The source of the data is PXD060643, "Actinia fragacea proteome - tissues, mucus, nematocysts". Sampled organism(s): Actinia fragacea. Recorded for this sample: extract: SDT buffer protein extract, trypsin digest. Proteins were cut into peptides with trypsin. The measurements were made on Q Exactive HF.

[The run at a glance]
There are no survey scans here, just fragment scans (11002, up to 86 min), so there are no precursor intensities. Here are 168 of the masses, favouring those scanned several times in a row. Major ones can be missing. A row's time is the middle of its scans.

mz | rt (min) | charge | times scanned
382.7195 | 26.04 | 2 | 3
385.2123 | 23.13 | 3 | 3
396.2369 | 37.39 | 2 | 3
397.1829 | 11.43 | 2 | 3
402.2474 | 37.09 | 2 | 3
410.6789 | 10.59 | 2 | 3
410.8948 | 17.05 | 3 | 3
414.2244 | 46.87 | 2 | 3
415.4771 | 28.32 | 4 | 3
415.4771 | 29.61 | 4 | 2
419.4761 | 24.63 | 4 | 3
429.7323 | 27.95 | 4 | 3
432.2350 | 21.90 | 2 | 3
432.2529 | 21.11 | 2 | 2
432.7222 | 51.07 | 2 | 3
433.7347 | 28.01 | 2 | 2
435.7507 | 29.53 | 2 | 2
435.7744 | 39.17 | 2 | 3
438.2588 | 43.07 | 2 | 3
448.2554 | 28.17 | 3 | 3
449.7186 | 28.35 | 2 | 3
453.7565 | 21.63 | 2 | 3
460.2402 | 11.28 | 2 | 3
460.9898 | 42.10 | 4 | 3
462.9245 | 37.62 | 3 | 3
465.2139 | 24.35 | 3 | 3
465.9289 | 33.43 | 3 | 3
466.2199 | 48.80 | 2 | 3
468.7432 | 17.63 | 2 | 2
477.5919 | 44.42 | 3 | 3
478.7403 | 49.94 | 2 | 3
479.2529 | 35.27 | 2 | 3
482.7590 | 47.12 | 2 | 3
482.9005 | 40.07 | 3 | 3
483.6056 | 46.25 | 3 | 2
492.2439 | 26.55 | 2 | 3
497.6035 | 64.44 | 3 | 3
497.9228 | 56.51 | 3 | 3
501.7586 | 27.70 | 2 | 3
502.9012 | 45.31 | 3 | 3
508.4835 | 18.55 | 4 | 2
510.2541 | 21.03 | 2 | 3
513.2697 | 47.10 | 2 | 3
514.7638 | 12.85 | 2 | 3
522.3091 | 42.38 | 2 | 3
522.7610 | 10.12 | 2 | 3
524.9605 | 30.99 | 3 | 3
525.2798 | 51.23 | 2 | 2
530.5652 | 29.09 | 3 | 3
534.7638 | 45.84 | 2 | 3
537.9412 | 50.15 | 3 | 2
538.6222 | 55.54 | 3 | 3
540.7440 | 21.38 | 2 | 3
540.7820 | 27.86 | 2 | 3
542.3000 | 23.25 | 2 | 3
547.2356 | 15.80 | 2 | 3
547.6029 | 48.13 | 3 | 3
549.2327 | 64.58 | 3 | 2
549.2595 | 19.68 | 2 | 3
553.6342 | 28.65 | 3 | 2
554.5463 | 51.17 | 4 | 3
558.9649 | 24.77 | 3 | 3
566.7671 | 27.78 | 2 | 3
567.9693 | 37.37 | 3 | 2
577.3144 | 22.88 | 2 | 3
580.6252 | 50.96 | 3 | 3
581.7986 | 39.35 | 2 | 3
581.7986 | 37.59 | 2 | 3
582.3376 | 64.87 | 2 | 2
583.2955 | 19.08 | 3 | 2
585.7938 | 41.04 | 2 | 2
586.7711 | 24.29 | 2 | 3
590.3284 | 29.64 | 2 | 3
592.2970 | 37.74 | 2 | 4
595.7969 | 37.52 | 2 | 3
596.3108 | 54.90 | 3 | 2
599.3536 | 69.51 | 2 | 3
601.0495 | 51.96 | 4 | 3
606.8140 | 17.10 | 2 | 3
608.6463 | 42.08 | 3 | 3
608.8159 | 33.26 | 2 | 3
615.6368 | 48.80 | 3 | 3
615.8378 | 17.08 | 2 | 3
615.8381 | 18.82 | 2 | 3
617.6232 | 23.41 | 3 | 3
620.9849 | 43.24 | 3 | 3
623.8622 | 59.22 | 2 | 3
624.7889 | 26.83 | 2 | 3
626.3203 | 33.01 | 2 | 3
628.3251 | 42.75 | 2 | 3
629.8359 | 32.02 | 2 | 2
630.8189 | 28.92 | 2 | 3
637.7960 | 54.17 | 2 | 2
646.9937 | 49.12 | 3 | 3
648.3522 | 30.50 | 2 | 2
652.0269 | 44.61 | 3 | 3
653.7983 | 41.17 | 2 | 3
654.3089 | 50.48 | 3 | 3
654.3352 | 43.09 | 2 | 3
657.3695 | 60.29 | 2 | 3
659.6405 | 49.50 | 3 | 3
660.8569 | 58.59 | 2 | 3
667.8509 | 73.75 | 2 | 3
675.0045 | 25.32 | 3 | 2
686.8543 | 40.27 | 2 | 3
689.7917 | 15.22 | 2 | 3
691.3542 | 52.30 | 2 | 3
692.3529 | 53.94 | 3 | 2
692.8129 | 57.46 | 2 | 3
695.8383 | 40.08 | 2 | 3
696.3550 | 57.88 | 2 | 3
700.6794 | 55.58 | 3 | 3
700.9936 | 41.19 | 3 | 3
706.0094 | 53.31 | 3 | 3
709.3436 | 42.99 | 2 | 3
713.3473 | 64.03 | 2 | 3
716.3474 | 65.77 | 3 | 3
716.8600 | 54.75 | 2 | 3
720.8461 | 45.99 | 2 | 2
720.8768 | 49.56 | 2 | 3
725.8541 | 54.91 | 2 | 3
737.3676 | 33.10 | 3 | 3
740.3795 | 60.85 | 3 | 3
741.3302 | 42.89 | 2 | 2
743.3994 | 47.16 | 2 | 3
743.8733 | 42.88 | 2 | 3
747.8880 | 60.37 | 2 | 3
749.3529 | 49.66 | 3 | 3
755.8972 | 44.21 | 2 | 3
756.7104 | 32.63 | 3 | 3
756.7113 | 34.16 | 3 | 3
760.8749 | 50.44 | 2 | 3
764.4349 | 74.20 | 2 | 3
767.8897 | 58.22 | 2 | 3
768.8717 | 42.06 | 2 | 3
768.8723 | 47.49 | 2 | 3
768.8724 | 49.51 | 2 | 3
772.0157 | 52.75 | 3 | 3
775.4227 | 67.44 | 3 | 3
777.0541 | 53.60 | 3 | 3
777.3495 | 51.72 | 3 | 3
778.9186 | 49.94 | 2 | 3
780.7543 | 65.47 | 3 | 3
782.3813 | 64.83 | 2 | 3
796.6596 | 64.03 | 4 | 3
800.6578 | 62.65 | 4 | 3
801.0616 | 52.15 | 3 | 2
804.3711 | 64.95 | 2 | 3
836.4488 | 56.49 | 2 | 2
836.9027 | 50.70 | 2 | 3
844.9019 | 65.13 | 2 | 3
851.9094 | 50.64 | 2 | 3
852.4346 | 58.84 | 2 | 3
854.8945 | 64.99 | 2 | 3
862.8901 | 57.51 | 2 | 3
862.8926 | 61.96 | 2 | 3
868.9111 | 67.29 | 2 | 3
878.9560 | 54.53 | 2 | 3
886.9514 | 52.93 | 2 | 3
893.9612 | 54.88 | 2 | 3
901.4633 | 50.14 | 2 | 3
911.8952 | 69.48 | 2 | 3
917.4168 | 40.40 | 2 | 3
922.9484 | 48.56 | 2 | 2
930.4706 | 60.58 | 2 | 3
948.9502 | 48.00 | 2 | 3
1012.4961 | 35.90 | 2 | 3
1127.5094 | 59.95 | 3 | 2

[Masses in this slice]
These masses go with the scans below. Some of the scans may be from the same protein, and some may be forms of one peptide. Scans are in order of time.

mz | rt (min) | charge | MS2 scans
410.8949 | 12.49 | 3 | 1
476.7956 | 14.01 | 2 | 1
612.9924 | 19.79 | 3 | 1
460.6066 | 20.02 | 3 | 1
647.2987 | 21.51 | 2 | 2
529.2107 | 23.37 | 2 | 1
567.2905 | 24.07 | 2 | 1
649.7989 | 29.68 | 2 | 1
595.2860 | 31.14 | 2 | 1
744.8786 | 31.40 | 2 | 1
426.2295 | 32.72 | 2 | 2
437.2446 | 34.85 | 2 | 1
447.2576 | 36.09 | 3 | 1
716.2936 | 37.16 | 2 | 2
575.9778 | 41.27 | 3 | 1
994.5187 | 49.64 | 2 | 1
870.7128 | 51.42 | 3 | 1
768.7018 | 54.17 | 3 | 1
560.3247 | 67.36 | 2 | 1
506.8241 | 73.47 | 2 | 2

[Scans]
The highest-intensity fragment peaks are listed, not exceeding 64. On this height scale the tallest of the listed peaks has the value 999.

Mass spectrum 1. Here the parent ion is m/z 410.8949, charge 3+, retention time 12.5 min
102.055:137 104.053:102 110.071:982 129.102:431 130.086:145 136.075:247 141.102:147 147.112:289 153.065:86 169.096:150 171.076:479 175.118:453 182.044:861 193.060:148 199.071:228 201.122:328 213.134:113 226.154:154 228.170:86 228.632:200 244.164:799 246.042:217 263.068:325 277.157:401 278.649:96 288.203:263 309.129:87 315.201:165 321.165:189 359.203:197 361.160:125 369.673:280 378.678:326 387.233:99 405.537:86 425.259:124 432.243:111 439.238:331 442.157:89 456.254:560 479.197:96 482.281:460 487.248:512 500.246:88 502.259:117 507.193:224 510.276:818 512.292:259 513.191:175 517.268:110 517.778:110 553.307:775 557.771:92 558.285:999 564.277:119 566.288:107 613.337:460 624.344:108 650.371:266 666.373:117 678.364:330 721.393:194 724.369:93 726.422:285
Identified fragments: y1 +R = 175.118, y3 +PS = 359.203, y4 +P = 456.254, y4++ = 228.632, y5 +P = 553.307, y5++ = 277.157, y6 +A = 624.344, y7 +P = 721.393, b4 = 439.238, b5 +A = 510.276, b7 +PA = 678.364, a5 = 482.281, a7 = 650.371
Top hit: RGPQAPAPPPSR, 99%
From: Basic proline-rich protein-like (LOC116296730, A0A6P8I7J9, Actinia tenebrosa)

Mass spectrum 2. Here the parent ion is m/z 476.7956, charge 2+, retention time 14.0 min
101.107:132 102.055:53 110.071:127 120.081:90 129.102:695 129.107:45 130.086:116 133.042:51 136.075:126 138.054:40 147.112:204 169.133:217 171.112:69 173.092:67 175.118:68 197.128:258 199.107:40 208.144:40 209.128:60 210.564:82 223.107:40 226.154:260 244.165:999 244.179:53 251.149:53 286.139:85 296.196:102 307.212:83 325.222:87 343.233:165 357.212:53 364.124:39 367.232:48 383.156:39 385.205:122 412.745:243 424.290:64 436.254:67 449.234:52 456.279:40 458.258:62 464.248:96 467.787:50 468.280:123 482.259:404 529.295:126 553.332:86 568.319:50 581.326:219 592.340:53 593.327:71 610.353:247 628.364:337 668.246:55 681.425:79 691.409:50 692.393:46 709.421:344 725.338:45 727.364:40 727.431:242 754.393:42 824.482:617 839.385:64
Identified fragments: y1 +K = 147.112, y2 +P = 244.165, y3 +V = 343.233, y4 +D = 458.258, y5 +A = 529.295, y6 +V = 628.364, y7 +V = 727.431, y8 +P = 824.482, y8++ = 412.745, b2 +KP = 226.154, b3 +V = 325.222, b4 +V = 424.290, b6 +AD = 610.353, b7 +V = 709.421, y1-H2O = 129.102, y1-NH3 = 130.086, b2-H2O = 208.144, b2-NH3 = 209.128, b3-H2O = 307.212, b6-H2O = 592.340, b6-NH3 = 593.327, b7-H2O = 691.409, b7-NH3 = 692.393, a1 = 101.107, a7 = 681.425, parent-H2O++ = 467.787, parent-NH3++ = 468.280, int(PV-CO) = 169.133, int(VA) = 171.112, int(PV) = 197.128, int(VAD) = 286.139, int(PVV) = 296.196, int(PVVA) = 367.232, int(VVAD) = 385.205, int(PVVAD) = 482.259, int(PVVADV) = 581.326
Top hit: KPVVADVPK, 99%
From: Uncharacterized protein LOC116307204 isoform X1 (LOC116307204, A0A6P8J5M8, Actinia tenebrosa)

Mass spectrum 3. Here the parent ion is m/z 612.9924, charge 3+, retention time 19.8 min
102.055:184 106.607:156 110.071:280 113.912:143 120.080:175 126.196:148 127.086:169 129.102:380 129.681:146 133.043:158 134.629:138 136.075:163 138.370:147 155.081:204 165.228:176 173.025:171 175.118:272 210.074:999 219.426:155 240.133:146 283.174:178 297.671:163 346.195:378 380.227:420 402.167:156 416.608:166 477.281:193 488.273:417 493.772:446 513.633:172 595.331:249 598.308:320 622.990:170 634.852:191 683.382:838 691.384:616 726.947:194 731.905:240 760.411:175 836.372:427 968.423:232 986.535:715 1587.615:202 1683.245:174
Identified fragments: y1 +R = 175.118, y5++ = 297.671, y6 +P = 691.384, y6++ = 346.195, y9 +PPT = 986.535, y9++ = 493.772, y12++ +PGK = 634.852, y13++ +P = 683.382, y14++ +P = 731.905, y15++ +G = 760.411, a1 = 102.055, int(PGK) = 283.174, int(PPGK) = 380.227, int(PPPGK) = 477.281
Top hit: ETSGPPPGKPPTPPPPQR, 90%
From: Basic proline-rich protein-like (LOC116296730, A0A6P8I7J9, Actinia tenebrosa)

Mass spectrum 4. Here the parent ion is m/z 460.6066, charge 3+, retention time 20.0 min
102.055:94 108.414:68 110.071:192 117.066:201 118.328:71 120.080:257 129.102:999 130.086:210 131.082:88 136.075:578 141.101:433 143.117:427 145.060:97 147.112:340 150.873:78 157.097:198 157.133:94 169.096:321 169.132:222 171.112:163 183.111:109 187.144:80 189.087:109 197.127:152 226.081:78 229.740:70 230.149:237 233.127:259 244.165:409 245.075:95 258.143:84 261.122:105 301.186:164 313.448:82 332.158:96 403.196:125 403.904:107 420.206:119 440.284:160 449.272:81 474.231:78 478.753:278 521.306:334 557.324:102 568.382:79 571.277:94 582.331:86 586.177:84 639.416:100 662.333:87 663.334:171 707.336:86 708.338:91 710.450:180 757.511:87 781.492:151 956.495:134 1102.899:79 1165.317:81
Identified fragments: y1 +K = 147.112, y2 +P = 244.165, y4 +PV = 440.284, y5 +K = 568.382, y6 +A = 639.416, y7 +A = 710.450, y8 +A = 781.492, y10++ +PY = 521.306, y12+++ +PA = 403.904, b2 +VA = 171.112, y1-H2O = 129.102, y1-NH3 = 130.086, a2 = 143.117, int(APY) = 332.158, int(APYA) = 403.196, int(PYAAA) = 474.231, Imm-Y = 136.075
Top hit: VAPAPYAAAKPVPK, 99%
From: 60S ribosomal protein L7a (LOC116298215, A0A6P8I3M9, Actinia tenebrosa)

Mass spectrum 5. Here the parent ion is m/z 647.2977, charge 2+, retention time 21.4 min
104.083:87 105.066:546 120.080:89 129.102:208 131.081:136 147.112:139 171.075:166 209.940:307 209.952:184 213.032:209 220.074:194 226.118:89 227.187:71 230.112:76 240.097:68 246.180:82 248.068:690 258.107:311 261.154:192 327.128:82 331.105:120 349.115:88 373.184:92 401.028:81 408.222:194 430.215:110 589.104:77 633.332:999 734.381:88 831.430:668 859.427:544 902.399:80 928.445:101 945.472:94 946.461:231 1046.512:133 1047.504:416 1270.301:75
Identified fragments: y1 +K = 147.112, y3 +GG = 261.154, y4 +F = 408.222, y6 +PQ = 633.332, y7 +T = 734.381, y8 +P = 831.430, y9 +N = 945.472, y10 +T = 1046.512, b2 +SC(cam) = 248.068, b3 +T = 349.115, y1-H2O = 129.102, y9-NH3 = 928.445, b3-H2O = 331.105, a2 = 220.074, int(PQ) = 226.118, int(PQF) = 373.184, Imm-F = 120.080
Top hit: SC(cam)TNPTPQFGGK, 99%
From: Uncharacterized protein LOC116293538 isoform X1 (LOC116293538, A0A6P8HKE0, Actinia tenebrosa)

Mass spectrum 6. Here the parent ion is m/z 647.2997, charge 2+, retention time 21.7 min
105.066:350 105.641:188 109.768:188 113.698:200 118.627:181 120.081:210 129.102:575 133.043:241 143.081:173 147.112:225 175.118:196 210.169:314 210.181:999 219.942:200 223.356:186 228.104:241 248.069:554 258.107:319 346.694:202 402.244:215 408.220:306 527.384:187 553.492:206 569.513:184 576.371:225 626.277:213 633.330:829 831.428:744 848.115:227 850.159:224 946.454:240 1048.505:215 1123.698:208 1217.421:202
Same precursor as scan 5 and at about the same time. Recurring here: that scan's b2, y1, y4, y6 and y8.
Identified fragments: y1 +K = 147.112, y4 +FGG = 408.220, y6 +PQ = 633.330, y8 +PT = 831.428, b2 +SC(cam) = 248.069, y1-H2O = 129.102, Imm-F = 120.081, Imm-C(cam) = 133.043
Top hit: SC(cam)TNPTPQFGGK, 90%
From: Uncharacterized protein LOC116293538 isoform X1 (LOC116293538, A0A6P8HKE0, Actinia tenebrosa)

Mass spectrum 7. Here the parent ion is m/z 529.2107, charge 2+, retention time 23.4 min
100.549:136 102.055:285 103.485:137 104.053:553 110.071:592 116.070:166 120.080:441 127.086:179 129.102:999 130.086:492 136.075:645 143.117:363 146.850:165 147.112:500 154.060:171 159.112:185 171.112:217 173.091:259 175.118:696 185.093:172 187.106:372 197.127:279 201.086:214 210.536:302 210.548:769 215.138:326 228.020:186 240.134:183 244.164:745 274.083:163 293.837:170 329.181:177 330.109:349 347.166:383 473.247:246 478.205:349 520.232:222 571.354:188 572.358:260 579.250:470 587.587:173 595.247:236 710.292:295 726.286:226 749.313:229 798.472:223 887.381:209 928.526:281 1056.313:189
Identified fragments: y1 +R = 175.118, y3 +GD = 347.166, y4 +M = 478.205, y5 +T = 579.250, y6 +M = 710.292, b2 +EA = 201.086, b3-H2O = 330.109, a1 = 102.055, a2 = 173.091, Imm-M = 104.053
Top hit: EAM(ox)MTMGDR, 85%; or EAMM(ox)TMGDR, 10%
From: Myosin regulatory light chain 12B-like (LOC116293213, A0A6P8HJB2, Actinia tenebrosa)

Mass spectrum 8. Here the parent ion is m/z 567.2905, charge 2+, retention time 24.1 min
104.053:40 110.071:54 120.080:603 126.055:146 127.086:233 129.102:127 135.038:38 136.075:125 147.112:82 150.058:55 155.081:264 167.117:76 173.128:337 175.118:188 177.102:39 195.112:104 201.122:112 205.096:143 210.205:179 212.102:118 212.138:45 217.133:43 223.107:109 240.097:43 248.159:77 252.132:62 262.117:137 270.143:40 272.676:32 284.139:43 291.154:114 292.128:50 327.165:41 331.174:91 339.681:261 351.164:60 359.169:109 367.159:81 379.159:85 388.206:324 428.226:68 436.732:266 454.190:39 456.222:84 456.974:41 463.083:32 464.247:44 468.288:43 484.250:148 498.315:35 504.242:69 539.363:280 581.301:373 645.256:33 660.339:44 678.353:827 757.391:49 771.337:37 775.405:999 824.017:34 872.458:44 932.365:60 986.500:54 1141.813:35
Identified fragments: y1 +R = 175.118, y4 +PPD = 484.250, y5 +P = 581.301, y5++ = 291.154, y6 +P = 678.353, y6++ = 339.681, y7 +P = 775.405, y7++ = 388.206, y8 +P = 872.458, y8++ = 436.732, y10 +GG = 986.500, b2 +FG = 205.096, b3 +G = 262.117, b4 +P = 359.169, b5 +P = 456.222, y6-H2O = 660.339, y7-H2O = 757.391, a2 = 177.102, a4 = 331.174, a5 = 428.226, int(GP-CO) = 127.086, int(GP) = 155.081, int(PP-CO) = 167.117, int(PP) = 195.112, int(GGP) = 212.102, int(GPP) = 252.132, int(PPPPD) = 504.242, Imm-F = 120.080
Top hit: FGGPPPPPPDR, 99%
From: Basic proline-rich protein-like (LOC116296730, A0A6P8I7J9, Actinia tenebrosa)

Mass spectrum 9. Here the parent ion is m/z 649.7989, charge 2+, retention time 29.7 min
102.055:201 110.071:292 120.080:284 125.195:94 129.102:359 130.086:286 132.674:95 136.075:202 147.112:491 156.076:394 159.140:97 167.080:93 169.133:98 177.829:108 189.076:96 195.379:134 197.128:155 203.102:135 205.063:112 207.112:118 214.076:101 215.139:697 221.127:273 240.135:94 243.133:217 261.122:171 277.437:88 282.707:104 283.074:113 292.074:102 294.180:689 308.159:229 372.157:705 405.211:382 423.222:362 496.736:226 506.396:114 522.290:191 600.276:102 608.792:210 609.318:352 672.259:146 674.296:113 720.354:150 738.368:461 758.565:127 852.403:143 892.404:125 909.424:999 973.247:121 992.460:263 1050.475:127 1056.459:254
Identified fragments: y1 +K = 147.112, y2 +F = 294.180, y3 +E = 423.222, y4 +V = 522.290, y5 +S = 609.318, y6 +E = 738.368, y7 +N = 852.403, y8 +G = 909.424, y9 +M(ox) = 1056.459, b2 +EL = 243.133, y1-H2O = 129.102, y1-NH3 = 130.086, y3-H2O = 405.211, y6-H2O = 720.354, y8-NH3 = 892.404, y9-CH4SO = 992.460, b3-H2O = 372.157, b6-H2O = 672.259, a1 = 102.055, a2 = 215.139, int(M(ox)G) = 205.063, Imm-F = 120.080
Top hit: ELM(ox)GNESVEFK, 99%
From: Adseverin-like (LOC116296709, A0A6P8I6H3, Actinia tenebrosa)

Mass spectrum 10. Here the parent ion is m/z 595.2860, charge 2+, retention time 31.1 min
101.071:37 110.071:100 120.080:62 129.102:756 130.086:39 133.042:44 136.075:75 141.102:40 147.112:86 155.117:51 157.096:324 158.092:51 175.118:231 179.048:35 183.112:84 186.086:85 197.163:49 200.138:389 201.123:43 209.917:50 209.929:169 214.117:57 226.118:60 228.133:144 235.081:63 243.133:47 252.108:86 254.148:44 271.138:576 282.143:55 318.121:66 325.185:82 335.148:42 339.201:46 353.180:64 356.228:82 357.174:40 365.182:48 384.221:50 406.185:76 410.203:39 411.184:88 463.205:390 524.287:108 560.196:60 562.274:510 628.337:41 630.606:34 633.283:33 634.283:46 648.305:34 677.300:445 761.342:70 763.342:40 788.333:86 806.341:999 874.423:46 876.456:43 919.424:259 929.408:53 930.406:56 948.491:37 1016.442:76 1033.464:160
Identified fragments: y1 +R = 175.118, y2 +C(cam) = 335.148, y3 +A = 406.185, y4 +G = 463.205, y5 +V = 562.274, y6 +D = 677.300, y7 +E = 806.341, y8 +I = 919.424, y9 +N = 1033.464, b2 +GV = 157.096, b3 +N = 271.138, b4 +I = 384.221, y1-NH3 = 158.092, y2-NH3 = 318.121, y7-H2O = 788.333, y9-NH3 = 1016.442, a2 = 129.102, a4 = 356.228, int(NI-CO) = 200.138, int(VN) = 214.117, int(NI) = 228.133, int(IE) = 243.133, int(NIE) = 357.174, Imm-C(cam) = 133.042
Top hit: GVNIEDVGAC(cam)R, 99%
From: Uncharacterized protein LOC116288555 isoform X2 (LOC116288555, A0A6P8HF24, Actinia tenebrosa)

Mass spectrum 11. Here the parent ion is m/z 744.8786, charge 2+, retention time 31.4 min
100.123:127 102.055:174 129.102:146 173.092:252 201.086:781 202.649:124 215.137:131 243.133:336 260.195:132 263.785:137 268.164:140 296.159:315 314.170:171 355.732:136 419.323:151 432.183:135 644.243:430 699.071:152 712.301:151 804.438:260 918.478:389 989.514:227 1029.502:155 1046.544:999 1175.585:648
Identified fragments: y2 +LK = 260.195, y7 = 804.438, y8 +N = 918.478, y9 +A = 989.514, y10 +G = 1046.544, y11 +E = 1175.585, b2 +EA = 201.086, b3 +L = 314.170, y1-H2O = 129.102, y10-NH3 = 1029.502, b3-H2O = 296.159, a1 = 102.055, a2 = 173.092, int(LE-CO) = 215.137, int(LE) = 243.133
Top hit: EALEGANTNTEVLK, 99%
From: Charged multivesicular body protein 4b-like (LOC116300389, A0A6P8IEC3, Actinia tenebrosa)

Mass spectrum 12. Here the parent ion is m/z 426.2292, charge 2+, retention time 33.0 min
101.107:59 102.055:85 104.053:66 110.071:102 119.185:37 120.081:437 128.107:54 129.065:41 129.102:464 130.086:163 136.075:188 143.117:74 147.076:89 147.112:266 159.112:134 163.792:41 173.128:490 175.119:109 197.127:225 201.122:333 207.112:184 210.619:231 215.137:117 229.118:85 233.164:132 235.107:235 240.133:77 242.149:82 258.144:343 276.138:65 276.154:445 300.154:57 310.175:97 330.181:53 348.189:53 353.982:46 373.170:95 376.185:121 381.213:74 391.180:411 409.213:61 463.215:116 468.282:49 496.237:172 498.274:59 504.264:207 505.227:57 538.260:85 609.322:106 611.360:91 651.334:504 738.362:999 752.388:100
Identified fragments: y1 +K = 147.112, y2 +E = 276.154, y3 +D = 391.180, y4 +I = 504.264, y5 +F = 651.334, y6 +S = 738.362, b2 +IS = 201.122, b3 +F = 348.189, y1-H2O = 129.102, y1-NH3 = 130.086, y2-H2O = 258.144, y3-H2O = 373.170, b3-H2O = 330.181, a2 = 173.128, int(SF-CO) = 207.112, int(ID) = 229.118, int(SF) = 235.107, int(FID) = 376.185, int(SFID) = 463.215, int(FIDE) = 505.227, Imm-K = 101.107, Imm-E = 102.055, Imm-F = 120.081
Top hit: ISFIDEK, 99%
From: Uncharacterized protein LOC116293538 isoform X1 (LOC116293538, A0A6P8HKE0, Actinia tenebrosa)

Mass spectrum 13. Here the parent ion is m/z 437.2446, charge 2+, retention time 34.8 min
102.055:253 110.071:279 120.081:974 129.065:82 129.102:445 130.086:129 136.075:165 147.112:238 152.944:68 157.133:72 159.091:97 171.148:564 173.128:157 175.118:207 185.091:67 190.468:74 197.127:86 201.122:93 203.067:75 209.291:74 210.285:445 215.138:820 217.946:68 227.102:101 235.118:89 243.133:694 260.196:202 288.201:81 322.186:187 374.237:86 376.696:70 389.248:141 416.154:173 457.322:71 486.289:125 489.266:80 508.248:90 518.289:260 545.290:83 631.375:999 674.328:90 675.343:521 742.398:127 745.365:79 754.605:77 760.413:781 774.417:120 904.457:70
Identified fragments: nothing assigned
Top hit: not identified

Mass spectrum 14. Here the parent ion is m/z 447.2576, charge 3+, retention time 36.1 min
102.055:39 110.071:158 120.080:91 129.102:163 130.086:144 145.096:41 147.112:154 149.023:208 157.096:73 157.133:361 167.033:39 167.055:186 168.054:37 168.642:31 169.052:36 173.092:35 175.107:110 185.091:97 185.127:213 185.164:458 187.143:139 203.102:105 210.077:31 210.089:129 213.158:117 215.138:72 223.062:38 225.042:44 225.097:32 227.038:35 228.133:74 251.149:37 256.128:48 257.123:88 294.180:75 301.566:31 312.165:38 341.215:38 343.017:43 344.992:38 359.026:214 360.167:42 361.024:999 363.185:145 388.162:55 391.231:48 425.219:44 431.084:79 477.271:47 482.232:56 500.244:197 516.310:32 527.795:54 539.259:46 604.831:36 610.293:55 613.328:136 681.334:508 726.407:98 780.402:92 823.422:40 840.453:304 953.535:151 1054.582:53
Identified fragments: y1 +K = 147.112, y3 +SE = 363.185, y4 +H = 500.244, y5 +L = 613.328, y6 +L = 726.407, y7 +N = 840.453, y8 +L = 953.535, y8++ = 477.271, y9 +T = 1054.582, y9++ = 527.795, b2 +LA = 185.127, y1-H2O = 129.102, y1-NH3 = 130.086, y3-H2O++ = 173.092, y4-H2O = 482.232, y7-NH3 = 823.422, y11-H2O++ = 604.831, a2 = 157.133, int(LNL) = 341.215, Imm-E = 102.055, Imm-H = 110.071
Top hit: LATTLNLLHSEK, 99%
From: Eukaryotic translation initiation factor 3 subunit J (LOC116301515, A0A6P8IIF1, Actinia tenebrosa)

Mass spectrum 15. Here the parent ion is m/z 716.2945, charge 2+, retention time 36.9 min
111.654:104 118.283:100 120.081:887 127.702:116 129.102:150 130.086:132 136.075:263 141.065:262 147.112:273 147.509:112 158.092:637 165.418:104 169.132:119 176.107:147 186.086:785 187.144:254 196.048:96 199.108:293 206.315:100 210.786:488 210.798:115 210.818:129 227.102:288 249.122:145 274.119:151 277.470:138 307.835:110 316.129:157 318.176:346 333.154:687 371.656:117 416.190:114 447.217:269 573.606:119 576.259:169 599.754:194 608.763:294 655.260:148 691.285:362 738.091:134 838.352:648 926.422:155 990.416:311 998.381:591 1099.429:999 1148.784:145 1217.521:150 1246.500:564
Identified fragments: y1 +K = 147.112, y4 +GGG = 318.176, y5 +E = 447.217, y6 +E = 576.259, y7 +D = 691.285, y8 +F = 838.352, y9 +C(cam) = 998.381, y10 +T = 1099.429, y11 +F = 1246.500, b2 +NA = 186.086, b3 +F = 333.154, y1-H2O = 129.102, y1-NH3 = 130.086, b3-NH3 = 316.129, b4-H2O = 416.190, a2 = 158.092, int(FT) = 249.122, Imm-F = 120.081
Top hit: NAFTC(cam)FDEEGGGK, 99%
From: Myosin regulatory light chain 12B-like (LOC116293213, A0A6P8HJB2, Actinia tenebrosa)

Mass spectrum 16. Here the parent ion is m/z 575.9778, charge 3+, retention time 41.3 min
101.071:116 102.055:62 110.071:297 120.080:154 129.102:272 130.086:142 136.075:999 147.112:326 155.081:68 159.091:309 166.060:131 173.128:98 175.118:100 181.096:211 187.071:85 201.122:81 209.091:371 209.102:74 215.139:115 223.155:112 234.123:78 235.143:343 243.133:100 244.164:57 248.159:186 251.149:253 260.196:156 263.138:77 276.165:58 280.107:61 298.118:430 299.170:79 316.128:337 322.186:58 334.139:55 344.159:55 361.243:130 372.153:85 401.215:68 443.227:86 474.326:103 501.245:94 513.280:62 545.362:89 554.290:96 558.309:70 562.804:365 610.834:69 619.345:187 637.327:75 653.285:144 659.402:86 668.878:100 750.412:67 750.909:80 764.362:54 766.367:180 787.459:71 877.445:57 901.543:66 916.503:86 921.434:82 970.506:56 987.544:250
Identified fragments: y1 +K = 147.112, y2 +T = 248.159, y3 +L = 361.243, y4 +L = 474.326, y5 +A = 545.362, y6 +N = 659.402, y7 +Q = 787.459, y8 +E = 916.503, y9 +A = 987.544, y10++ +H = 562.804, y11++ +I = 619.345, y12++ +V = 668.878, y13++ +Y = 750.412, y1-H2O = 129.102, y1-NH3 = 130.086, y10-NH3++ = 554.290, y11-NH3++ = 610.834, b2-H2O = 209.091, b3-H2O = 372.153, b8-H2O = 921.434, a1 = 102.055, int(HA) = 209.102, int(LT) = 215.139, int(IH-CO) = 223.155, int(YV-CO) = 235.143, int(IH) = 251.149, int(YV) = 263.138, int(NAL) = 299.170, int(IHA) = 322.186, int(YVIH) = 513.280, Imm-Q = 101.071, Imm-H = 110.071, Imm-Y = 136.075, y13++ isotope = 750.909
Top hit: EPYVIHAEQNALLTK, 99%
From: dCMP deaminase (LOC116286849, A0A6P8H1R2, Actinia tenebrosa)

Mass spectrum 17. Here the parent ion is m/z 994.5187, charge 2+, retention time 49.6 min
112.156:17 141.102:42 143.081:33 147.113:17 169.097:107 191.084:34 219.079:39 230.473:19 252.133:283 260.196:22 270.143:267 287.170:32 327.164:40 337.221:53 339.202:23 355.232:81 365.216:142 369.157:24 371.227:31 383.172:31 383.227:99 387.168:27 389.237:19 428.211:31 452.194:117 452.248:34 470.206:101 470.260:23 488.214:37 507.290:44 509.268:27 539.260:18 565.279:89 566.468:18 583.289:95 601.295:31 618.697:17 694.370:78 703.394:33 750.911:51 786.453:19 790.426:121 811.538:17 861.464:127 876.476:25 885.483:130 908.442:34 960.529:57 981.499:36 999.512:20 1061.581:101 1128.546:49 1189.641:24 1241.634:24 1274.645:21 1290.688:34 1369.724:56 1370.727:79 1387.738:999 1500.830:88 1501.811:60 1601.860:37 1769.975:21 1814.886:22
Identified fragments: nothing assigned
Top hit: unassigned

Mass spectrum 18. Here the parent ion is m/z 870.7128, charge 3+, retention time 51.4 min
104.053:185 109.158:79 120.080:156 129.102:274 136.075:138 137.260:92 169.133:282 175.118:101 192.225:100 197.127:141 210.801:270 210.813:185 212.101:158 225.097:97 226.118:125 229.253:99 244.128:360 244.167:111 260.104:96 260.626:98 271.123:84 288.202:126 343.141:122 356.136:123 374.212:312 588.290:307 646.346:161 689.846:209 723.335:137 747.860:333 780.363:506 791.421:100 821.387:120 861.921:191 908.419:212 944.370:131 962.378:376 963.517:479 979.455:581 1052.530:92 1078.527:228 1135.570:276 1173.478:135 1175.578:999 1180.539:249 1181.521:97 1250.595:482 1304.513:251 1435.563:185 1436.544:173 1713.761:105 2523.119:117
Identified fragments: y1 +R = 175.118, y4 +AGA = 374.212, y7 +SFD = 723.335, y8 +G = 780.363, y9 +Q = 908.419, y10 +A = 979.455, y11 +V = 1078.527, y12 +P = 1175.578, y12++ = 588.290, y24 = 2523.119, b2 +SH = 225.097, b3 +M = 356.136, b8 = 962.378, b11 +PGG = 1173.478, b12 +M = 1304.513, b13 +M = 1435.563, b8-H2O = 944.370, int(PV-CO) = 169.133, int(PV) = 197.127, int(PGG) = 212.101, int(MQ) = 260.104, int(PGGM) = 343.141, Imm-M = 104.053, Imm-F = 120.080, Imm-Y = 136.075
Top hit: SHMPMQSYPGGMMPVAQGSFDAGAR, 99%
From: DAZ-associated protein 2 (LOC116296639, A0A6P8I780, Actinia tenebrosa)

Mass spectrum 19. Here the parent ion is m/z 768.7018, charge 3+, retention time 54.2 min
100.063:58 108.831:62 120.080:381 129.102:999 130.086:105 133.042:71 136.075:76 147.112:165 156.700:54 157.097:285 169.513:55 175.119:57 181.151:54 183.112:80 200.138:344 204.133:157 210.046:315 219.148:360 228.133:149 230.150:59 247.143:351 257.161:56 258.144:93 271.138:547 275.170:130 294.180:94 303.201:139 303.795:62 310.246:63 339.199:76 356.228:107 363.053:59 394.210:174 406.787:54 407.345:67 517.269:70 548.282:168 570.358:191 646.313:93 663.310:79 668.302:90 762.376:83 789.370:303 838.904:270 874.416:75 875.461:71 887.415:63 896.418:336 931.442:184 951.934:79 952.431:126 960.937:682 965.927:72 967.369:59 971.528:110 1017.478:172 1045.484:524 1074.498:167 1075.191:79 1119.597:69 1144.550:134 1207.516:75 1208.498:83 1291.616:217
Identified fragments: y1 +K = 147.112, y2 +Q = 275.170, y4 +C(cam)L = 548.282, y5 +D = 663.310, y6 +V = 762.376, y7 +L = 875.461, y13++ = 789.370, y14++ +V = 838.904, y15++ +D = 896.418, y16++ +E = 960.937, y17++ +I = 1017.478, y18++ +N = 1074.498, b2 +GV = 157.097, b3 +N = 271.138, y1-NH3 = 130.086, y2-H2O = 257.161, y2-NH3 = 258.144, y15-H2O++ = 887.415, y16-H2O++ = 951.934, y16-NH3++ = 952.431, a2 = 129.102, int(NI-CO) = 200.138, int(NI) = 228.133, Imm-C(cam) = 133.042
Top hit: GVNIEDVGAC(cam)REELVDC(cam)LQK, 99%
From: Uncharacterized protein LOC116288555 isoform X2 (LOC116288555, A0A6P8HF24, Actinia tenebrosa)

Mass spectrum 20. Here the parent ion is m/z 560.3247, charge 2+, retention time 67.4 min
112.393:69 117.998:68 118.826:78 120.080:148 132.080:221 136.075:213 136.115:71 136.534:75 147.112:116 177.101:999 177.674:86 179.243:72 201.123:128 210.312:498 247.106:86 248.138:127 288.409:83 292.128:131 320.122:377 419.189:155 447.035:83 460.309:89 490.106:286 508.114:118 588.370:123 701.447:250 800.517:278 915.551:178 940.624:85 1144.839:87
Identified fragments: nothing assigned
Top hit: no peptide assigned

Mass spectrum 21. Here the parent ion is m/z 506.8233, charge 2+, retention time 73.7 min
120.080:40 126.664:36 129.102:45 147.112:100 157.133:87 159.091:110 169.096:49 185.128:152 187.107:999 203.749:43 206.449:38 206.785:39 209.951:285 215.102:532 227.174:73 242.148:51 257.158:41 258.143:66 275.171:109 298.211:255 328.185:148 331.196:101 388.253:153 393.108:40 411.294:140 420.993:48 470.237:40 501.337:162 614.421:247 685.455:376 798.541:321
Identified fragments: y1 +K = 147.112, y2 +Q = 275.171, y3 +L = 388.253, y4 +L = 501.337, y5 +L = 614.421, y6 +A = 685.455, y7 +L = 798.541, b2 +DV = 215.102, b3 +L = 328.185, y1-H2O = 129.102, y2-H2O = 257.158, y2-NH3 = 258.143, a2 = 187.107, int(LA-CO) = 157.133, int(LA) = 185.128, int(LL) = 227.174, int(LQ) = 242.148, int(LAL) = 298.211, int(LALL) = 411.294
Top hit: DVLALLLQK, 99%
From: Myotrophin-like (LOC116286781, A0A6P8GY91, Actinia tenebrosa)

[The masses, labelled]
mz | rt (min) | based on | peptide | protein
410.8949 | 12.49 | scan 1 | RGPQAPAPPPSR | Basic proline-rich protein-like (A0A6P8I7J9)
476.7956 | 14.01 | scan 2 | KPVVADVPK | Uncharacterized protein LOC116307204 isoform X1 (A0A6P8J5M8)
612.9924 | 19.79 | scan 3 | ETSGPPPGKPPTPPPPQR | Basic proline-rich protein-like (A0A6P8I7J9)
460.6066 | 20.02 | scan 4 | VAPAPYAAAKPVPK | 60S ribosomal protein L7a (A0A6P8I3M9)
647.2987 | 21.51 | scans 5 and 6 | SC(cam)TNPTPQFGGK | Uncharacterized protein LOC116293538 isoform X1 (A0A6P8HKE0)
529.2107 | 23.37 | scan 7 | EAM(ox)MTMGDR (site uncertain) | Myosin regulatory light chain 12B-like (A0A6P8HJB2)
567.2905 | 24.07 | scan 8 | FGGPPPPPPDR | Basic proline-rich protein-like (A0A6P8I7J9)
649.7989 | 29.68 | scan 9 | ELM(ox)GNESVEFK | Adseverin-like (A0A6P8I6H3)
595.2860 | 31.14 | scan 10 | GVNIEDVGAC(cam)R | Uncharacterized protein LOC116288555 isoform X2 (A0A6P8HF24)
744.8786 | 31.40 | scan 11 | EALEGANTNTEVLK | Charged multivesicular body protein 4b-like (A0A6P8IEC3)
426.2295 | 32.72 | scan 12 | ISFIDEK | Uncharacterized protein LOC116293538 isoform X1 (A0A6P8HKE0)
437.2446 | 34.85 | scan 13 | not assigned | -
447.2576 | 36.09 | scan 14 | LATTLNLLHSEK | Eukaryotic translation initiation factor 3 subunit J (A0A6P8IIF1)
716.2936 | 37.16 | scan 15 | NAFTC(cam)FDEEGGGK | Myosin regulatory light chain 12B-like (A0A6P8HJB2)
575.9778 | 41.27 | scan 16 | EPYVIHAEQNALLTK | dCMP deaminase (A0A6P8H1R2)
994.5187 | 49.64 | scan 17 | not assigned | -
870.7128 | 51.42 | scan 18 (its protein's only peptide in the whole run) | SHMPMQSYPGGMMPVAQGSFDAGAR | DAZ-associated protein 2 (A0A6P8I780) (rests on one peptide)
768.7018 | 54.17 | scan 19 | GVNIEDVGAC(cam)REELVDC(cam)LQK | Uncharacterized protein LOC116288555 isoform X2 (A0A6P8HF24)
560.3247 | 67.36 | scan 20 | not assigned | -
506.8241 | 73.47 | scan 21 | DVLALLLQK | Myotrophin-like (A0A6P8GY91)

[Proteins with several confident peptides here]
- Scans 1, 3 and 8: 3 peptides of Basic proline-rich protein-like (LOC116296730, A0A6P8I7J9, Actinia tenebrosa). These scans cover residues 226-236, 401-412 and 434-451 of its 590 residues.
- Scans 5, 6 and 12: 2 peptides of Uncharacterized protein LOC116293538 isoform X1 (LOC116293538, A0A6P8HKE0, Actinia tenebrosa). These scans cover residues 289-295 and 1207-1218 of its 4574 residues.
- Scans 7 and 15: 2 peptides of Myosin regulatory light chain 12B-like (LOC116293213, A0A6P8HJB2, Actinia tenebrosa). These scans cover residues 209-221 and 229-237 of its 276 residues.
- Scans 10 and 19: 2 peptides of Uncharacterized protein LOC116288555 isoform X2 (LOC116288555, A0A6P8HF24, Actinia tenebrosa). These scans cover residues 84-103 of its 117 residues.